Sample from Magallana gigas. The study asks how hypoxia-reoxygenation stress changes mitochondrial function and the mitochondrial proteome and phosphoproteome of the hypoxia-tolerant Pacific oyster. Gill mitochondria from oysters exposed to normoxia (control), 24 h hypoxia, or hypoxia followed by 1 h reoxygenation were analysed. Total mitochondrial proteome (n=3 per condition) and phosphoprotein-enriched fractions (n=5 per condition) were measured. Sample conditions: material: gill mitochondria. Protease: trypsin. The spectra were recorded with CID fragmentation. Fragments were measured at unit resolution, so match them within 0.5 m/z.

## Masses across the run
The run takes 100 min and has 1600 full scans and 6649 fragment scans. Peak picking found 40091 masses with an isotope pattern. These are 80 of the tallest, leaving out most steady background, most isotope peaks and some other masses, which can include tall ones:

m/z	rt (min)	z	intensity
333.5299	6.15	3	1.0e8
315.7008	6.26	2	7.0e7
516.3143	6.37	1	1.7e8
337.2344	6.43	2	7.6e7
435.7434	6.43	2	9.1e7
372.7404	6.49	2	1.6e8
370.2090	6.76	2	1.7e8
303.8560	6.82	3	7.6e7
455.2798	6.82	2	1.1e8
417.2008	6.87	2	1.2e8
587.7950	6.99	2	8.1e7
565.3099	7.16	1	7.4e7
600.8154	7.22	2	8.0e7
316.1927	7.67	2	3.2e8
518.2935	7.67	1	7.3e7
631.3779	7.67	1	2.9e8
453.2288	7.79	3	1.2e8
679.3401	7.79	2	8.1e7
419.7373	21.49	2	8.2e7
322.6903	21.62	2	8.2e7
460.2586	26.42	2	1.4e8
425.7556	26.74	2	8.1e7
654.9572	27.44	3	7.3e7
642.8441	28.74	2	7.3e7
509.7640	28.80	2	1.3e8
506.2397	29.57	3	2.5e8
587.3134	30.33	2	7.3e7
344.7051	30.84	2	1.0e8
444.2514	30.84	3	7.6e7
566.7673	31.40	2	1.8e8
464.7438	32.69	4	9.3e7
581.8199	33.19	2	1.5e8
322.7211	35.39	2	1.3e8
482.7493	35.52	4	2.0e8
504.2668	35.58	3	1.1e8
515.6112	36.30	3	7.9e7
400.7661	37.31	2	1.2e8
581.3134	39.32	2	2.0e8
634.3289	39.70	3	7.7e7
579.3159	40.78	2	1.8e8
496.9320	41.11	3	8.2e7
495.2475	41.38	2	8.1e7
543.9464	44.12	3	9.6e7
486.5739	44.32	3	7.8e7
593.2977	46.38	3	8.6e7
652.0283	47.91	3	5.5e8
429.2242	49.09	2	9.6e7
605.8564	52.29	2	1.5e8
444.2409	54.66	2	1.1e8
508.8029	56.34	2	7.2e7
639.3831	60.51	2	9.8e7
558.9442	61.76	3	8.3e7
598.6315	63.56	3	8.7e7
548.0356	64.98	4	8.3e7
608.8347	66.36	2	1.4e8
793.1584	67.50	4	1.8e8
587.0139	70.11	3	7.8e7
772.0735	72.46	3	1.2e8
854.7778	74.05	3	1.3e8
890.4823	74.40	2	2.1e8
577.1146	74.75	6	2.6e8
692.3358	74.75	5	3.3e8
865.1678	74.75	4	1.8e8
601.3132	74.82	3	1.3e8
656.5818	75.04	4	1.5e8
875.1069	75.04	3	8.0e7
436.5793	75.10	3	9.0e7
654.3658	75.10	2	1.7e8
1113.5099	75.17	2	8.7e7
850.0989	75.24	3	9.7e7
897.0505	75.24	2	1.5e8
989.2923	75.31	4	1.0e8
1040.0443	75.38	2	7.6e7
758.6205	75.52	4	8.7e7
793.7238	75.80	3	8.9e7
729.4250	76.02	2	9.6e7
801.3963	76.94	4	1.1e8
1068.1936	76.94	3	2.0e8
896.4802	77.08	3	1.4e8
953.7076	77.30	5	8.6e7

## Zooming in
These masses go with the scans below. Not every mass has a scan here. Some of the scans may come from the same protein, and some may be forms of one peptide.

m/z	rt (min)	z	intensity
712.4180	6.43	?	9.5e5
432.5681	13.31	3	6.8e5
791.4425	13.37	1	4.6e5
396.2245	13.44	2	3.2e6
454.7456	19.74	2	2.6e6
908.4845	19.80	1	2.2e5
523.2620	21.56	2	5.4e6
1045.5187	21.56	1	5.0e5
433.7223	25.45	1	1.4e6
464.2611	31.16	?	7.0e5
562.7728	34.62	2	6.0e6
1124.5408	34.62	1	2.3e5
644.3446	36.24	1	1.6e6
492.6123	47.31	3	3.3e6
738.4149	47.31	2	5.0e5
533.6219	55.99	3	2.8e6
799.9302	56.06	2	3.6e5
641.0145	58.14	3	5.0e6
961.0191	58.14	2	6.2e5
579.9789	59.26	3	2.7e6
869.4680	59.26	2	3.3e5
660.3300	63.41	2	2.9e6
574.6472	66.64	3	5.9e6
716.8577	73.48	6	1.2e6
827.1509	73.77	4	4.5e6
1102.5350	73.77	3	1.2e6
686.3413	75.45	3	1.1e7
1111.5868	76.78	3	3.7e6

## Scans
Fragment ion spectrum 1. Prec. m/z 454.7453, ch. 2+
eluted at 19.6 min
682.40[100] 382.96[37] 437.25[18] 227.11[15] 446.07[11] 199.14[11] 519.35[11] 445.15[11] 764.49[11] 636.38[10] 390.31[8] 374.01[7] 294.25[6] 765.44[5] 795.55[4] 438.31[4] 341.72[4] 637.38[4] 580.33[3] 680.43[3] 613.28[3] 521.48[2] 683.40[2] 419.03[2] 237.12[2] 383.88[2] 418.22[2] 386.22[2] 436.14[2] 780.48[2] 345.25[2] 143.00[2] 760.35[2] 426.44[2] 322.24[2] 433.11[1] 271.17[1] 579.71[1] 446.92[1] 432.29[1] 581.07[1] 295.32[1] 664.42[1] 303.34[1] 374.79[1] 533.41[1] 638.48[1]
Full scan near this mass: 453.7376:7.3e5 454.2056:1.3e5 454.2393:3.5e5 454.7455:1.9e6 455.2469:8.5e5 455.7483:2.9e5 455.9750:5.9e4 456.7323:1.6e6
Leading candidate: ILYESQR (95%)
Matched peaks: a2 199.14, b2 227.11, y5++ 341.72, parent-H2O++ 446.07, y4 or b4 519.35, y5 682.40, y5 iso1 683.40, y6 795.55

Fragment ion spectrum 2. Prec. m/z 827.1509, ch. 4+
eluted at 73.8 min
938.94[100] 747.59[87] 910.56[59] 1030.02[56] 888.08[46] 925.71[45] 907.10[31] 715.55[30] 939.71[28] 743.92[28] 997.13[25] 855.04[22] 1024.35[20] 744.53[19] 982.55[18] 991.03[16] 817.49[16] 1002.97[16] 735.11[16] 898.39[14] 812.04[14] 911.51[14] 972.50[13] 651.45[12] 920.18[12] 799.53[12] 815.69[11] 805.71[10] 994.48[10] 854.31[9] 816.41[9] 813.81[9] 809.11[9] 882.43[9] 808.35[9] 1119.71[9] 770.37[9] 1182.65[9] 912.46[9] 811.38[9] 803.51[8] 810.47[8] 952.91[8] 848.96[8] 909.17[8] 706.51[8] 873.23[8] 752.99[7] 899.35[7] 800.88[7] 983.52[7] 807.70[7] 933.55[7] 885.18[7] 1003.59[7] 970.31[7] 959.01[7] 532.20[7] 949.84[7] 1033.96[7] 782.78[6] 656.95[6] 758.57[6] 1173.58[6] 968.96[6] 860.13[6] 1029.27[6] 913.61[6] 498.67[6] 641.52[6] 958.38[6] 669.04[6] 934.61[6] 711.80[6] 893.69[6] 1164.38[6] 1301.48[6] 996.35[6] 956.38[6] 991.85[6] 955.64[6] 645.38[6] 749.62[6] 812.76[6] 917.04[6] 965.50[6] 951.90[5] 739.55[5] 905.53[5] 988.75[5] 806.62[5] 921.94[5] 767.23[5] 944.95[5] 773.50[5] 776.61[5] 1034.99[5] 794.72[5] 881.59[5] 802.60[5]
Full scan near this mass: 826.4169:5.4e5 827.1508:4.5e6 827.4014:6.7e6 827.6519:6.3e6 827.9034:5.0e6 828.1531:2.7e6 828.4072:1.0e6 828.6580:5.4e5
Leading candidate: SMVDVLVEDANKQGYYPDVTVAGDEVAHGAR (99%)
Matched peaks: b6 645.38, b12++ 651.45, b13++ 715.55, y7 739.55, b14++ or y21-H2O+++ 743.92, b7 744.53, y15++ 747.59, y23+++ 812.04, b15-H2O++ 816.41, y8 854.31, y24+++ 855.04, y25+++ 888.08, b16++ 907.10, y17++ 910.56, y26+++ 925.71, y18++ 938.94, y10 982.55, y10 iso1 983.52, y28+++ 997.13, y19++ 1002.97, y29+++ 1030.02, b11 1173.58, y12 1182.65

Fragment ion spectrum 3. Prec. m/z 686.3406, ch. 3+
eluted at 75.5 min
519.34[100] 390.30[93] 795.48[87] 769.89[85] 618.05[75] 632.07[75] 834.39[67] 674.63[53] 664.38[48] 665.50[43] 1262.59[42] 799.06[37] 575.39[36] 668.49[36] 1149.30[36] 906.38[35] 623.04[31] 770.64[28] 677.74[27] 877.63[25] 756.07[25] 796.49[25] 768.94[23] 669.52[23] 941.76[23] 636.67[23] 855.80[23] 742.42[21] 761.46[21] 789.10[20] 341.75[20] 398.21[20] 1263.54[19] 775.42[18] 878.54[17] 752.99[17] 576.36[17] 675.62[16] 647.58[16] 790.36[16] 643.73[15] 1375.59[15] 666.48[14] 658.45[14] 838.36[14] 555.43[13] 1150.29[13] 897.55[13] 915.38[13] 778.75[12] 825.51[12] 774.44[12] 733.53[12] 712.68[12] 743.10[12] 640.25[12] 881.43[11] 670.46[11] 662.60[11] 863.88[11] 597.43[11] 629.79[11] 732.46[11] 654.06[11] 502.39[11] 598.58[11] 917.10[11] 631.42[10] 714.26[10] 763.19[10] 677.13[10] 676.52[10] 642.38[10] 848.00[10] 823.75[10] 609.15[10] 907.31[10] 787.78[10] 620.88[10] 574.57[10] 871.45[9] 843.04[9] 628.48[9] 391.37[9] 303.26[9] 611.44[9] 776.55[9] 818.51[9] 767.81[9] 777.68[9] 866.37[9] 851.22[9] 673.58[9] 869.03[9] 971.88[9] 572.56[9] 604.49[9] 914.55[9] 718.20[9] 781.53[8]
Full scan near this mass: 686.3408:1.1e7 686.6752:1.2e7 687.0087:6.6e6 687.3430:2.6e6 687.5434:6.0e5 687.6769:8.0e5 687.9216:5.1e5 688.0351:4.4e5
Leading candidate: DMTLLNSMDKILYESQR (98%)
Matched peaks: y2 303.26, y3 390.30, y3 iso1 391.37, y4 519.34, b10++ 575.39, b11-H2O++ 623.04, b11++ 632.07, y12++ 742.42, b13++ 769.89, b7 775.42, b7 iso1 776.55, y6 795.48, y6 iso1 796.49, y13++ 799.06, b14++ 834.39, y14++ 855.80, b8 or y15++ 906.38, b11 1262.59, b11 iso1 1263.54, b12 1375.59

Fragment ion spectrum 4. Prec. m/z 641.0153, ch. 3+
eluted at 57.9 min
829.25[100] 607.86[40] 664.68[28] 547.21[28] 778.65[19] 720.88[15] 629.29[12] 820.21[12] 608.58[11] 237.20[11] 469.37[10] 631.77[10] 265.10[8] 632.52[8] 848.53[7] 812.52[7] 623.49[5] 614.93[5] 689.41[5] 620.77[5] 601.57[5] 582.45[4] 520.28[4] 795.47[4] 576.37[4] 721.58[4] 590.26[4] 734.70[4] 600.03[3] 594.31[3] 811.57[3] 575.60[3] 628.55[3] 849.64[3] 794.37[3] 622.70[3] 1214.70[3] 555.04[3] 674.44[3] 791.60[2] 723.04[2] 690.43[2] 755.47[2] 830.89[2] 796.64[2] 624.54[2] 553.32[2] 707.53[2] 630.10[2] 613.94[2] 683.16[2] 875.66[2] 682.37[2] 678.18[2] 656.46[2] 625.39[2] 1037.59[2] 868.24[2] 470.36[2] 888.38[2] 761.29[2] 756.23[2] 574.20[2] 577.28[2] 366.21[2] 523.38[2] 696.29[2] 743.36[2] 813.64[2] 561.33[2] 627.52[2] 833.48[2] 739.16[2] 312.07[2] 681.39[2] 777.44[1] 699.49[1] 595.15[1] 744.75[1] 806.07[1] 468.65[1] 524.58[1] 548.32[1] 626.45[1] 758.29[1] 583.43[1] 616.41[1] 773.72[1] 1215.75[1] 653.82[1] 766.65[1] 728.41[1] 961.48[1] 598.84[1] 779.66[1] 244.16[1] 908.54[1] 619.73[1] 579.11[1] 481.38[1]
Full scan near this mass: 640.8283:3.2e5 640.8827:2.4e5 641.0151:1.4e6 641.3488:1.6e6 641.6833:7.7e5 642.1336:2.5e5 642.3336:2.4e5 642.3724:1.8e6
Leading candidate: TYTDLIPGTADAVNTLKK (90%)
Matched peaks: a2 237.20, b2 265.10, y16-H2O+++ 547.21, b5-H2O 576.37, b5-H2O iso1 577.28, b5 594.31, b5 iso1 595.15, y12++ 607.86, y13++ 664.68, b6-H2O 689.41, b6-H2O iso1 690.43, y14++ 720.88, y7-H2O 755.47, y15++ 778.65, y16-H2O++ 820.21, y16++ 829.25, y12 1214.70, y12 iso1 1215.75

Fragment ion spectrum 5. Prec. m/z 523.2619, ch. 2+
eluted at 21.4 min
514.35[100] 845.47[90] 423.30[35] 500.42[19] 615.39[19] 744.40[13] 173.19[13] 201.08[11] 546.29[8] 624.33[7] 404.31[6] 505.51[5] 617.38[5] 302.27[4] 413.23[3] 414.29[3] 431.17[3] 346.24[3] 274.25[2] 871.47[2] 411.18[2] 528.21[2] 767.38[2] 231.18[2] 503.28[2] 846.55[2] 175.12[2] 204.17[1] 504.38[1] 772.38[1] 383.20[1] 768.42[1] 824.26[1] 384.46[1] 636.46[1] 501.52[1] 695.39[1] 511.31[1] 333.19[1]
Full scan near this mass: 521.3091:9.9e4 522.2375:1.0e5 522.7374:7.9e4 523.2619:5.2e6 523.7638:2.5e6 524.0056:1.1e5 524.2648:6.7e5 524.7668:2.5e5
Leading candidate: SITEDPEVR (99%)
Matched peaks: a2 173.19, b2 201.08, b3 302.27, b4-H2O 413.23, y7++ 423.30, b4 431.17, y4 500.42, y4 iso1 501.52, parent-H2O++ 514.35, b5-H2O 528.21, b5 546.29, y5 615.39, y6 744.40, b7 772.38, y7 845.47, y7 iso1 846.55, b8 871.47

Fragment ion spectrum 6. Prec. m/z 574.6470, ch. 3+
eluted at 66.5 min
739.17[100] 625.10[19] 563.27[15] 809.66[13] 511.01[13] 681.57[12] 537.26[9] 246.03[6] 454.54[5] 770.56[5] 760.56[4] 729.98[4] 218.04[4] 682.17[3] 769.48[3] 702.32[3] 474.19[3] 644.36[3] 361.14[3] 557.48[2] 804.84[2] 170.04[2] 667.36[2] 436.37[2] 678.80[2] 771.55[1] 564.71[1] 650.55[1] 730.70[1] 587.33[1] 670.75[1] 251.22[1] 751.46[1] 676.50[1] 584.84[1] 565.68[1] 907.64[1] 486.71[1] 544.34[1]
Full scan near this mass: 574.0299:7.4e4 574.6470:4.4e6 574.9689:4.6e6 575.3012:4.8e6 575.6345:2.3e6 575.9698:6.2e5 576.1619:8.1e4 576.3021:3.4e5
Leading candidate: NMDLLDIHPIQSVVK (99%)
Matched peaks: a2 218.04, b3 361.14, b4 474.19, y9++ 511.01, b5 587.33, y11++ 625.10, y12++ 681.57, b6 702.32, y13++ or b13++ 739.17, y7 770.56, y7 iso1 771.55

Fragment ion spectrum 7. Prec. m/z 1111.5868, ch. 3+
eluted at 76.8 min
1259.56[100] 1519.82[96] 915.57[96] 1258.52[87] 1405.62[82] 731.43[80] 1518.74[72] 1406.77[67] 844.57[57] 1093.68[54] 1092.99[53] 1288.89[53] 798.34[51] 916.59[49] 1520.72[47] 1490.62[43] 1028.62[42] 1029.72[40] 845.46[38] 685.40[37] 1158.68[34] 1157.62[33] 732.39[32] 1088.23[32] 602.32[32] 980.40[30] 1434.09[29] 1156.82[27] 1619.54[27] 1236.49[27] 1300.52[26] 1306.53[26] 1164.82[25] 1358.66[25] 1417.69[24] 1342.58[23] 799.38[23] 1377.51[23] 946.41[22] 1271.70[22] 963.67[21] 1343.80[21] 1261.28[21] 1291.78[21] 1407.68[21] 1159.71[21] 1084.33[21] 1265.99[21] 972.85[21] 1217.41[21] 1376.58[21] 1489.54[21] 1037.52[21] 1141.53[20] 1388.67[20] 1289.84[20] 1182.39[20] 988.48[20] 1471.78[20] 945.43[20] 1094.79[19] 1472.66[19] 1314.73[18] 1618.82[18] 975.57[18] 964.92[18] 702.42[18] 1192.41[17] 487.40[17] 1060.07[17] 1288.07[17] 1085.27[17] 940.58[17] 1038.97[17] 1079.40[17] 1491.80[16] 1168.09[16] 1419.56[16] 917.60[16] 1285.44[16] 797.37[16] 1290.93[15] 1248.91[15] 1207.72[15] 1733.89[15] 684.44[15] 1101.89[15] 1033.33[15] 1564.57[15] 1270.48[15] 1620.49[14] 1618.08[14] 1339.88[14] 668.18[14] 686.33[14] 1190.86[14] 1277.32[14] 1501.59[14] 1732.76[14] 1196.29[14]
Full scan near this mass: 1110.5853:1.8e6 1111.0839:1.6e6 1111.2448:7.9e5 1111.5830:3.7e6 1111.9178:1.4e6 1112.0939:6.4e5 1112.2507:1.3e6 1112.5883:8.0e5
Leading candidate: no confident match

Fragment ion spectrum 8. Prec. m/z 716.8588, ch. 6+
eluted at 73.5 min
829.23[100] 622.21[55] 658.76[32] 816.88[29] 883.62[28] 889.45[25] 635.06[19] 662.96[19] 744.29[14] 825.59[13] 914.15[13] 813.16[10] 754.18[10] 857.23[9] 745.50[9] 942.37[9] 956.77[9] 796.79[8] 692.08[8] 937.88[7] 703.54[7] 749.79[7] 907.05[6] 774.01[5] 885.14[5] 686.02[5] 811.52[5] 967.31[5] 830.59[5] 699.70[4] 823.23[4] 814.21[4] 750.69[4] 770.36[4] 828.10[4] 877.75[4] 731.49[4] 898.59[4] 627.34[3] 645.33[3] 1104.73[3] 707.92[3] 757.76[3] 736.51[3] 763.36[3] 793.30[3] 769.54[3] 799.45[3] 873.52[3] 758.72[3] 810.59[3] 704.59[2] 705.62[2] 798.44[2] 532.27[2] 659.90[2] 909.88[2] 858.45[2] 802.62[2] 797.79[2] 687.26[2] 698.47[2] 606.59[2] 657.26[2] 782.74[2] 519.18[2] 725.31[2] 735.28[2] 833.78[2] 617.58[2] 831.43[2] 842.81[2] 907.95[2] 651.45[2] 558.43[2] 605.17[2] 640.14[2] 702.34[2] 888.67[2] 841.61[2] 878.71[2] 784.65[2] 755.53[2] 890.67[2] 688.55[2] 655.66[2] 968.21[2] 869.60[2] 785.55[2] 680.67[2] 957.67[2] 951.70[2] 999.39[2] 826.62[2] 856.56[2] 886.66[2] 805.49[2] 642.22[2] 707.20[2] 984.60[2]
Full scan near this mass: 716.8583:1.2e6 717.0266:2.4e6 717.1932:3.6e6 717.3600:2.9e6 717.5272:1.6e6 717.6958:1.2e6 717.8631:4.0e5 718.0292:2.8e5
Leading candidate: SMVDVLVEDANKQGYYPDVTVAGDEVAHGARPKPFMVYK (85%); none of these (15%)
Matched peaks: b5 532.27, b6 645.33, b7 or b14++ 744.29, y22+++ 796.79, b15++ 825.59, y23+++ 829.23, b8 873.52, y26+++ 956.77

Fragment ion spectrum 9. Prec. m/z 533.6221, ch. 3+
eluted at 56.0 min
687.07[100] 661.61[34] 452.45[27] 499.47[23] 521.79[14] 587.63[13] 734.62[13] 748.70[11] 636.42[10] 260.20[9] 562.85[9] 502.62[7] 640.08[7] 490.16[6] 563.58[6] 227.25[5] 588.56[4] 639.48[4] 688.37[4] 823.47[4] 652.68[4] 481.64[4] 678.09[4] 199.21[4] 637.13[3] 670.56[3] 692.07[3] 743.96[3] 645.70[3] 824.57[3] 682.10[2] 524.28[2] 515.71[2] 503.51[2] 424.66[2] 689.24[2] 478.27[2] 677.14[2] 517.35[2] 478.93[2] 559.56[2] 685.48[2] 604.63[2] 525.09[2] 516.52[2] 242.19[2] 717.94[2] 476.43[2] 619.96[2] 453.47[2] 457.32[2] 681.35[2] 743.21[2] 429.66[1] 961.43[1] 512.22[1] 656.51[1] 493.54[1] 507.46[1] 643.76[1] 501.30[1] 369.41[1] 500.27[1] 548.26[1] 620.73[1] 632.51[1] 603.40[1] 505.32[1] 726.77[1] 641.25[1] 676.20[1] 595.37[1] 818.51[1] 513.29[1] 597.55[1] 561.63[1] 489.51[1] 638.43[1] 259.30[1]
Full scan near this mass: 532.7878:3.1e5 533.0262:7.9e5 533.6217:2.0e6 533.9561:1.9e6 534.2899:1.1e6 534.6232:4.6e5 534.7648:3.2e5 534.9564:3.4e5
Leading candidate: LLTFYPTMDKEIK (99%)
Matched peaks: a2 199.21, b2 227.25, y2 260.20, y11-H2O+++ 452.45, y4-H2O 499.47, y9++ 562.85, y10++ 636.42, b11-H2O++ 661.61, b11++ 670.56, y11++ 687.07, y12-H2O++ 734.62

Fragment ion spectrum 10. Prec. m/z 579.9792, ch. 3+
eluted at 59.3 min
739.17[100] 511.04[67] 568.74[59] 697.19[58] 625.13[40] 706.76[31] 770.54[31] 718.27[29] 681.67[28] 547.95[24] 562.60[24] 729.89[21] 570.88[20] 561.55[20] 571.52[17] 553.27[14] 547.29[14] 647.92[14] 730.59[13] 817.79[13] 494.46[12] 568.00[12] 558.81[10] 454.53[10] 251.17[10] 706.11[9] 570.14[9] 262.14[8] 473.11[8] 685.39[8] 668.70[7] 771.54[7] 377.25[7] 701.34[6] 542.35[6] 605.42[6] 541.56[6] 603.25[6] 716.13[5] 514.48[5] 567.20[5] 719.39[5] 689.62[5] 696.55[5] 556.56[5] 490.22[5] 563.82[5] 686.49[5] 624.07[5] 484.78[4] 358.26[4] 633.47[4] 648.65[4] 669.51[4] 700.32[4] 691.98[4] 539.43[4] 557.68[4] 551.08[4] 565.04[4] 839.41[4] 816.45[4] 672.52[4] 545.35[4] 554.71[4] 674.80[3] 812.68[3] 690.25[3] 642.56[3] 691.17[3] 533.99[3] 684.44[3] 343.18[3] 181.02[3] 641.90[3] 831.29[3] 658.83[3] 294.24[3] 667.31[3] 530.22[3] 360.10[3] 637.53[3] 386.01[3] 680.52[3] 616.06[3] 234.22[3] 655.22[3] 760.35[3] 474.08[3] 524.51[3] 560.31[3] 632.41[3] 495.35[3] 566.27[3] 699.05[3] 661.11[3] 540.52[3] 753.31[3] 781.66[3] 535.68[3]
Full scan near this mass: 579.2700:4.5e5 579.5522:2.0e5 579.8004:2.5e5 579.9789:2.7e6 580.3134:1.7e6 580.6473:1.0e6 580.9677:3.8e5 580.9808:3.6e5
Relative to scan 6, this peptide measures about 16.00 Da heavier. Recurring here: scan 6's y7, y9++, y11++ and y12++. Moved by the same mass: that scan's b4 to 490.22, b5 to 603.25, b6 to 718.27.
Leading candidate: NM(+15.99)DLLDIHPIQSVVK (99%)
Matched peaks: b2 262.14, y8++ 454.53, b4-NH3 473.11, b4-NH3 iso1 474.08, b4 490.22, y9++ 511.04, y5 560.31, y10++ 568.74, b5 603.25, y11++ 625.13, y12++ 681.67, b12++ 697.19, b6 718.27, b6 iso1 719.39, y13-H2O++ 729.89, y13++ 739.17, y7 770.54, y7 iso1 771.54, b7 831.29

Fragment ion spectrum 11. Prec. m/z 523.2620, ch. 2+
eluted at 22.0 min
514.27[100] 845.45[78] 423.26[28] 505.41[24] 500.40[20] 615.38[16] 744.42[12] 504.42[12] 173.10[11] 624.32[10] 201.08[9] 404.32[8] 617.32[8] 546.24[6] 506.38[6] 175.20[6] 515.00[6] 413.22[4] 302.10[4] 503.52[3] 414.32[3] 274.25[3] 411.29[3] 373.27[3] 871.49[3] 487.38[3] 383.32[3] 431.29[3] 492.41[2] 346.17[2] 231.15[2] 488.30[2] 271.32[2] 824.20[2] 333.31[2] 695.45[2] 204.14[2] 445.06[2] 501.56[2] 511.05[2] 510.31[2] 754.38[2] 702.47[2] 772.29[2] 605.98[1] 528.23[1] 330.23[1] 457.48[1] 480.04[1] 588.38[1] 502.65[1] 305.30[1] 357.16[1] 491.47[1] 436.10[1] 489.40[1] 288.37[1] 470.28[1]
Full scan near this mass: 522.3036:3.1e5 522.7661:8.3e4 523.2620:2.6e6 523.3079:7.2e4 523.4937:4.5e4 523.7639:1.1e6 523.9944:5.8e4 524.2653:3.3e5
The same precursor as scan 5. Recurring here: scan 5's b4, b5, b8, y4, y5, y6, y7 and y7++.
Leading candidate: SITEDPEVR (99%)
Matched peaks: a2 173.10, y1 175.20, b2 201.08, b3 302.10, b4-H2O 413.22, y7++ 423.26, b4 431.29, y4 500.40, y4 iso1 501.56, parent-H2O++ 514.27, b5 546.24, y5 615.38, y6 744.42, y7 845.45, b8 871.49

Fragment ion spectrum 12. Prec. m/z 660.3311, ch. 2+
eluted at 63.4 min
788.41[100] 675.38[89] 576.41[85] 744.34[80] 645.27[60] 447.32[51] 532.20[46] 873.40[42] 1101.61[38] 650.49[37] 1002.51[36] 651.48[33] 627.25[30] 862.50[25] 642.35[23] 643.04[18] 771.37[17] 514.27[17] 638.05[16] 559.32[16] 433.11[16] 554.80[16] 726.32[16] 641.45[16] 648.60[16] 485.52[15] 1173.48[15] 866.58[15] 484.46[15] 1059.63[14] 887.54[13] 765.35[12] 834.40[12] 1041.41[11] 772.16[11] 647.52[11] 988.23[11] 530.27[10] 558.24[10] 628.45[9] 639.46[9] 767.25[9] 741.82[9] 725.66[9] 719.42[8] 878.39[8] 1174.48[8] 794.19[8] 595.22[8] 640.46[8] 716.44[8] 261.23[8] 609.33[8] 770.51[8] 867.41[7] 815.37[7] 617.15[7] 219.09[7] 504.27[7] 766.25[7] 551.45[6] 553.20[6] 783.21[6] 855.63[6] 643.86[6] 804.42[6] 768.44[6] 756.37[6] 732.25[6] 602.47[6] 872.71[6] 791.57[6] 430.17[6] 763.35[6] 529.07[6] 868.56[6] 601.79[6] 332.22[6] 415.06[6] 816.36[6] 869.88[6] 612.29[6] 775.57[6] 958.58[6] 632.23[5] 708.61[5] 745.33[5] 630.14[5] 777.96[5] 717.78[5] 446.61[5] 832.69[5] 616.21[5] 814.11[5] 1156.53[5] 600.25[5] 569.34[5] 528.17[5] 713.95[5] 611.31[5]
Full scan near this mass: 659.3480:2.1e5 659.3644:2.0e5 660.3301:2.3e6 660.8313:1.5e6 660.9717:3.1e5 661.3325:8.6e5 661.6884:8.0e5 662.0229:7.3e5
Compared with scan 2, this peptide measures about 1985.93 Da lighter. Recurring here: scan 2's b6, b7 and b11.
Leading candidate: SMVDVLVEDANK (99%)
Matched peaks: b2 219.09, y2 261.23, y3 332.22, y4-NH3 430.17, b4 433.11, y4 447.32, a5 504.27, b5-H2O 514.27, b5 532.20, y5-H2O 558.24, y5-NH3 559.32, y5 576.41, b6-H2O 627.25, b6 645.27, y6 675.38, a7 716.44, b7-H2O 726.32, b7 744.34, b7 iso1 745.33, y7-NH3 771.37, y7 788.41, b8 873.40, y8 887.54, y9 1002.51, b10-H2O 1041.41, b10 1059.63, y10 1101.61, b11-NH3 1156.53, b11 1173.48, b11 iso1 1174.48

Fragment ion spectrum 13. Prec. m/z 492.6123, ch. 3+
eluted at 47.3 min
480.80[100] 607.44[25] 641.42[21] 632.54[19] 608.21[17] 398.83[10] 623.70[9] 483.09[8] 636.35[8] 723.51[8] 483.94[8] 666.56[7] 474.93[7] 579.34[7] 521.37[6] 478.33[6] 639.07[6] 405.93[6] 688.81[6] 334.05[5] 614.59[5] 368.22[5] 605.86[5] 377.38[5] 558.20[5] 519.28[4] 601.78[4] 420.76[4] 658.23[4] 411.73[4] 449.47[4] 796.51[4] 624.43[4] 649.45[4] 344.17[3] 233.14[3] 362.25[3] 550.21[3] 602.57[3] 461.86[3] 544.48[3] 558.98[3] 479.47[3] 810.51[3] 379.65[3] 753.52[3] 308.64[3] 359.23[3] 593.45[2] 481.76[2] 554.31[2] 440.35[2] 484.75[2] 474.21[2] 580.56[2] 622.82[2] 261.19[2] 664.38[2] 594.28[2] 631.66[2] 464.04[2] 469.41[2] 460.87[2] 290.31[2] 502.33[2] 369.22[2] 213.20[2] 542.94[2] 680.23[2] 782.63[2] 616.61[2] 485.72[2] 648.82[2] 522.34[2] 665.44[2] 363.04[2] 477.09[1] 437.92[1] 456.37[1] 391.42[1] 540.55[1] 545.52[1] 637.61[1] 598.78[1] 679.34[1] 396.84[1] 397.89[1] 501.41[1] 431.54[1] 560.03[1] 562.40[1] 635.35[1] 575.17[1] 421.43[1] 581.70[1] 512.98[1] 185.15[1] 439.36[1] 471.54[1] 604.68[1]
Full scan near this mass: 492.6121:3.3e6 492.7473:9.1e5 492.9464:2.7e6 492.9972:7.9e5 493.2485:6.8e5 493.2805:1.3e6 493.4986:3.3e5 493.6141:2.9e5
Leading candidate: VLRPLSSSDFNIK (99%)
Matched peaks: y4 521.37, y4 iso1 522.34, b5 579.34, y11-H2O++ or y11-NH3++ 623.70, y11++ 632.54, y5 636.35, b6 666.56, y6 723.51, b7 753.52, y7 810.51

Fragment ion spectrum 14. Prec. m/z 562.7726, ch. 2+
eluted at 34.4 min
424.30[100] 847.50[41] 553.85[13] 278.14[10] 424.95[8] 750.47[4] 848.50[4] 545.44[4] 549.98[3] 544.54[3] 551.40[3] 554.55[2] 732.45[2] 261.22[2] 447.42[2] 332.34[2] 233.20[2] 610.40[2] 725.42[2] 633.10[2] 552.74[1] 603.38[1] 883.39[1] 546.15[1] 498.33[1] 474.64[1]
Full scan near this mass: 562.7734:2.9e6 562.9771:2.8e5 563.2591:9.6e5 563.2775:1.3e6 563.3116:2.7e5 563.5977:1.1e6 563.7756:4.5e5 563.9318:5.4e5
Leading candidate: YNPPIDSYR (90%)
Matched peaks: b2 278.14, y7++ 424.30, parent-H2O++ 553.85, y6-H2O 732.45, y6 750.47, y7 847.50, y7 iso1 848.50

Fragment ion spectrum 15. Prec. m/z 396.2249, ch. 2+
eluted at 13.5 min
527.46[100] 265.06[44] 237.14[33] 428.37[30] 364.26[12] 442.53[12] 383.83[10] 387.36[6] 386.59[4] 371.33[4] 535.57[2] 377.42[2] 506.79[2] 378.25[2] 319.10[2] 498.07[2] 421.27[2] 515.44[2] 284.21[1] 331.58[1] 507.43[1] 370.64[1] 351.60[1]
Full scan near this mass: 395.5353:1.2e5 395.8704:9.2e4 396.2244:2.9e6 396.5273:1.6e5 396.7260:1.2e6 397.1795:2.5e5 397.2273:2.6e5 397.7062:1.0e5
Leading candidate: TYVGPVR (95%)
Matched peaks: a2 237.14, b2 265.06, b3 364.26, y3 371.33, parent-H2O++ 387.36, y4 428.37, y5 527.46

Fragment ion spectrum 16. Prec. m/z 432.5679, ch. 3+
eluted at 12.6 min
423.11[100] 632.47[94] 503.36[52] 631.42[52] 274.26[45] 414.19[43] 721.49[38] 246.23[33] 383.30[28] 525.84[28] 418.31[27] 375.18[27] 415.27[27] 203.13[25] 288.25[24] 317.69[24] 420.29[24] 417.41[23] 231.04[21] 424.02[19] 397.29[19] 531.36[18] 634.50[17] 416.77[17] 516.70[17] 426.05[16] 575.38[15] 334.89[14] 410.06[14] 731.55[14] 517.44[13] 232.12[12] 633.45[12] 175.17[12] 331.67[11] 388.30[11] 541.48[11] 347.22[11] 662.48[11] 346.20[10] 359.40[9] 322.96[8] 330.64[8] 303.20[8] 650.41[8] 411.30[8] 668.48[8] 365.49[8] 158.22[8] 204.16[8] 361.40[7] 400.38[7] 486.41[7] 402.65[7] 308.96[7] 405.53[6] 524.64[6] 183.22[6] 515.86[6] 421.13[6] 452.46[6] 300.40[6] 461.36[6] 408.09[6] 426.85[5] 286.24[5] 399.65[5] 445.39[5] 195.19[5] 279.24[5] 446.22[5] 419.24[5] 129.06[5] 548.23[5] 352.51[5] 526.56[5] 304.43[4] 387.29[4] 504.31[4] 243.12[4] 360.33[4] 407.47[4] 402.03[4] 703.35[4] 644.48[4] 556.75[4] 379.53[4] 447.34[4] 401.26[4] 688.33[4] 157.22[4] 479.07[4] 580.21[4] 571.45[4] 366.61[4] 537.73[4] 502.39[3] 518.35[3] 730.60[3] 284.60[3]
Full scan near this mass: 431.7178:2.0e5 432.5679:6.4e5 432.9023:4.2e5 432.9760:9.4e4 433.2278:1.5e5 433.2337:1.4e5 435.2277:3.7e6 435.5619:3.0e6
Leading candidate: HKVPISMQEAR (99%)
Matched peaks: y1 175.17, y2 246.23, b5++ 288.25, y5++ 317.69, b6-H2O++ 322.96, b6++ 331.67, b3-H2O 347.22, y3 375.18, b7++ 397.29, y4 503.36, y4 iso1 504.31, b9++ 525.84, b5 575.38, y5 634.50, b6 662.48, y6 721.49

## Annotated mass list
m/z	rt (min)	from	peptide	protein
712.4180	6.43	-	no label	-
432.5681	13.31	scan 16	HKVPISMQEAR	Phosphonoacetaldehyde hydrolase (A0A8W8LAN9)
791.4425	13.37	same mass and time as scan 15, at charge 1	TYVGPVR	Phosphonoacetaldehyde hydrolase (A0A8W8LAN9)
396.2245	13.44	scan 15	TYVGPVR	Phosphonoacetaldehyde hydrolase (A0A8W8LAN9)
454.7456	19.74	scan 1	ILYESQR	2-oxoisovalerate dehydrogenase subunit alpha (K1S4J4)
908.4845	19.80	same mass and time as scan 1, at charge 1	ILYESQR	2-oxoisovalerate dehydrogenase subunit alpha (K1S4J4)
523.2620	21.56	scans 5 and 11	SITEDPEVR	Phosphonoacetaldehyde hydrolase (A0A8W8LAN9)
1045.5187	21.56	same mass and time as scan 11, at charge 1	SITEDPEVR	Phosphonoacetaldehyde hydrolase (A0A8W8LAN9)
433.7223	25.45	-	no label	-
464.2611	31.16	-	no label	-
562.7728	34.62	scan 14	YNPPIDSYR	Mitochondrial carrier-like protein 2 (A0A8W8MVH8)
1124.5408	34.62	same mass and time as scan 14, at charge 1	YNPPIDSYR	Mitochondrial carrier-like protein 2 (A0A8W8MVH8)
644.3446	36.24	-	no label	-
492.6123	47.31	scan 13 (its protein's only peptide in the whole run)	VLRPLSSSDFNIK	Uncharacterized protein (A0A8W8HWD2) (rests on one peptide)
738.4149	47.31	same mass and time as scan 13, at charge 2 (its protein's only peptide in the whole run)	VLRPLSSSDFNIK	Uncharacterized protein (A0A8W8HWD2) (rests on one peptide)
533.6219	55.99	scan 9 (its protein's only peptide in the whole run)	LLTFYPTMDKEIK	Prostaglandin E synthase 2 (A0A8W8LIQ4) (rests on one peptide)
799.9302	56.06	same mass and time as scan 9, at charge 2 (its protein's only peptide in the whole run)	LLTFYPTMDKEIK	Prostaglandin E synthase 2 (A0A8W8LIQ4) (rests on one peptide)
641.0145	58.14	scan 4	TYTDLIPGTADAVNTLKK	Phosphonoacetaldehyde hydrolase (A0A8W8LAN9)
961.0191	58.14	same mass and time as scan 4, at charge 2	TYTDLIPGTADAVNTLKK	Phosphonoacetaldehyde hydrolase (A0A8W8LAN9)
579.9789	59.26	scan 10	NM(+15.99)DLLDIHPIQSVVK	Phosphonoacetaldehyde hydrolase (A0A8W8LAN9)
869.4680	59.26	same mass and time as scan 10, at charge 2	NM(+15.99)DLLDIHPIQSVVK	Phosphonoacetaldehyde hydrolase (A0A8W8LAN9)
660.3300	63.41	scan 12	SMVDVLVEDANK	Phosphonoacetaldehyde hydrolase (A0A8W8LAN9)
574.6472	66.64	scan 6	NMDLLDIHPIQSVVK	Phosphonoacetaldehyde hydrolase (A0A8W8LAN9)
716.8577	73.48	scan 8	SMVDVLVEDANKQGYYPDVTVAGDEVAHGARPKPFMVYK	Phosphonoacetaldehyde hydrolase (A0A8W8LAN9)
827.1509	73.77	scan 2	SMVDVLVEDANKQGYYPDVTVAGDEVAHGAR	Phosphonoacetaldehyde hydrolase (A0A8W8LAN9)
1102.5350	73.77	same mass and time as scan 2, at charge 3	SMVDVLVEDANKQGYYPDVTVAGDEVAHGAR	Phosphonoacetaldehyde hydrolase (A0A8W8LAN9)
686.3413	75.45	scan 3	DMTLLNSMDKILYESQR	2-oxoisovalerate dehydrogenase subunit alpha (K1S4J4)
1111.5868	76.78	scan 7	no label	-

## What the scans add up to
- Scans 1 and 3: 2 peptides of 2-oxoisovalerate dehydrogenase subunit alpha (CGI_10024793, K1S4J4, Magallana gigas). These scans cover residues 95-111 of its 435 residues.
- Scans 2, 4, 5, 6, 8, 10, 11, 12, 15 and 16: 8 peptides of Phosphonoacetaldehyde hydrolase (A0A8W8LAN9, Magallana gigas). These scans cover residues 10-16, 45-55, 68-76, 109-126 and 141-194 of its 281 residues.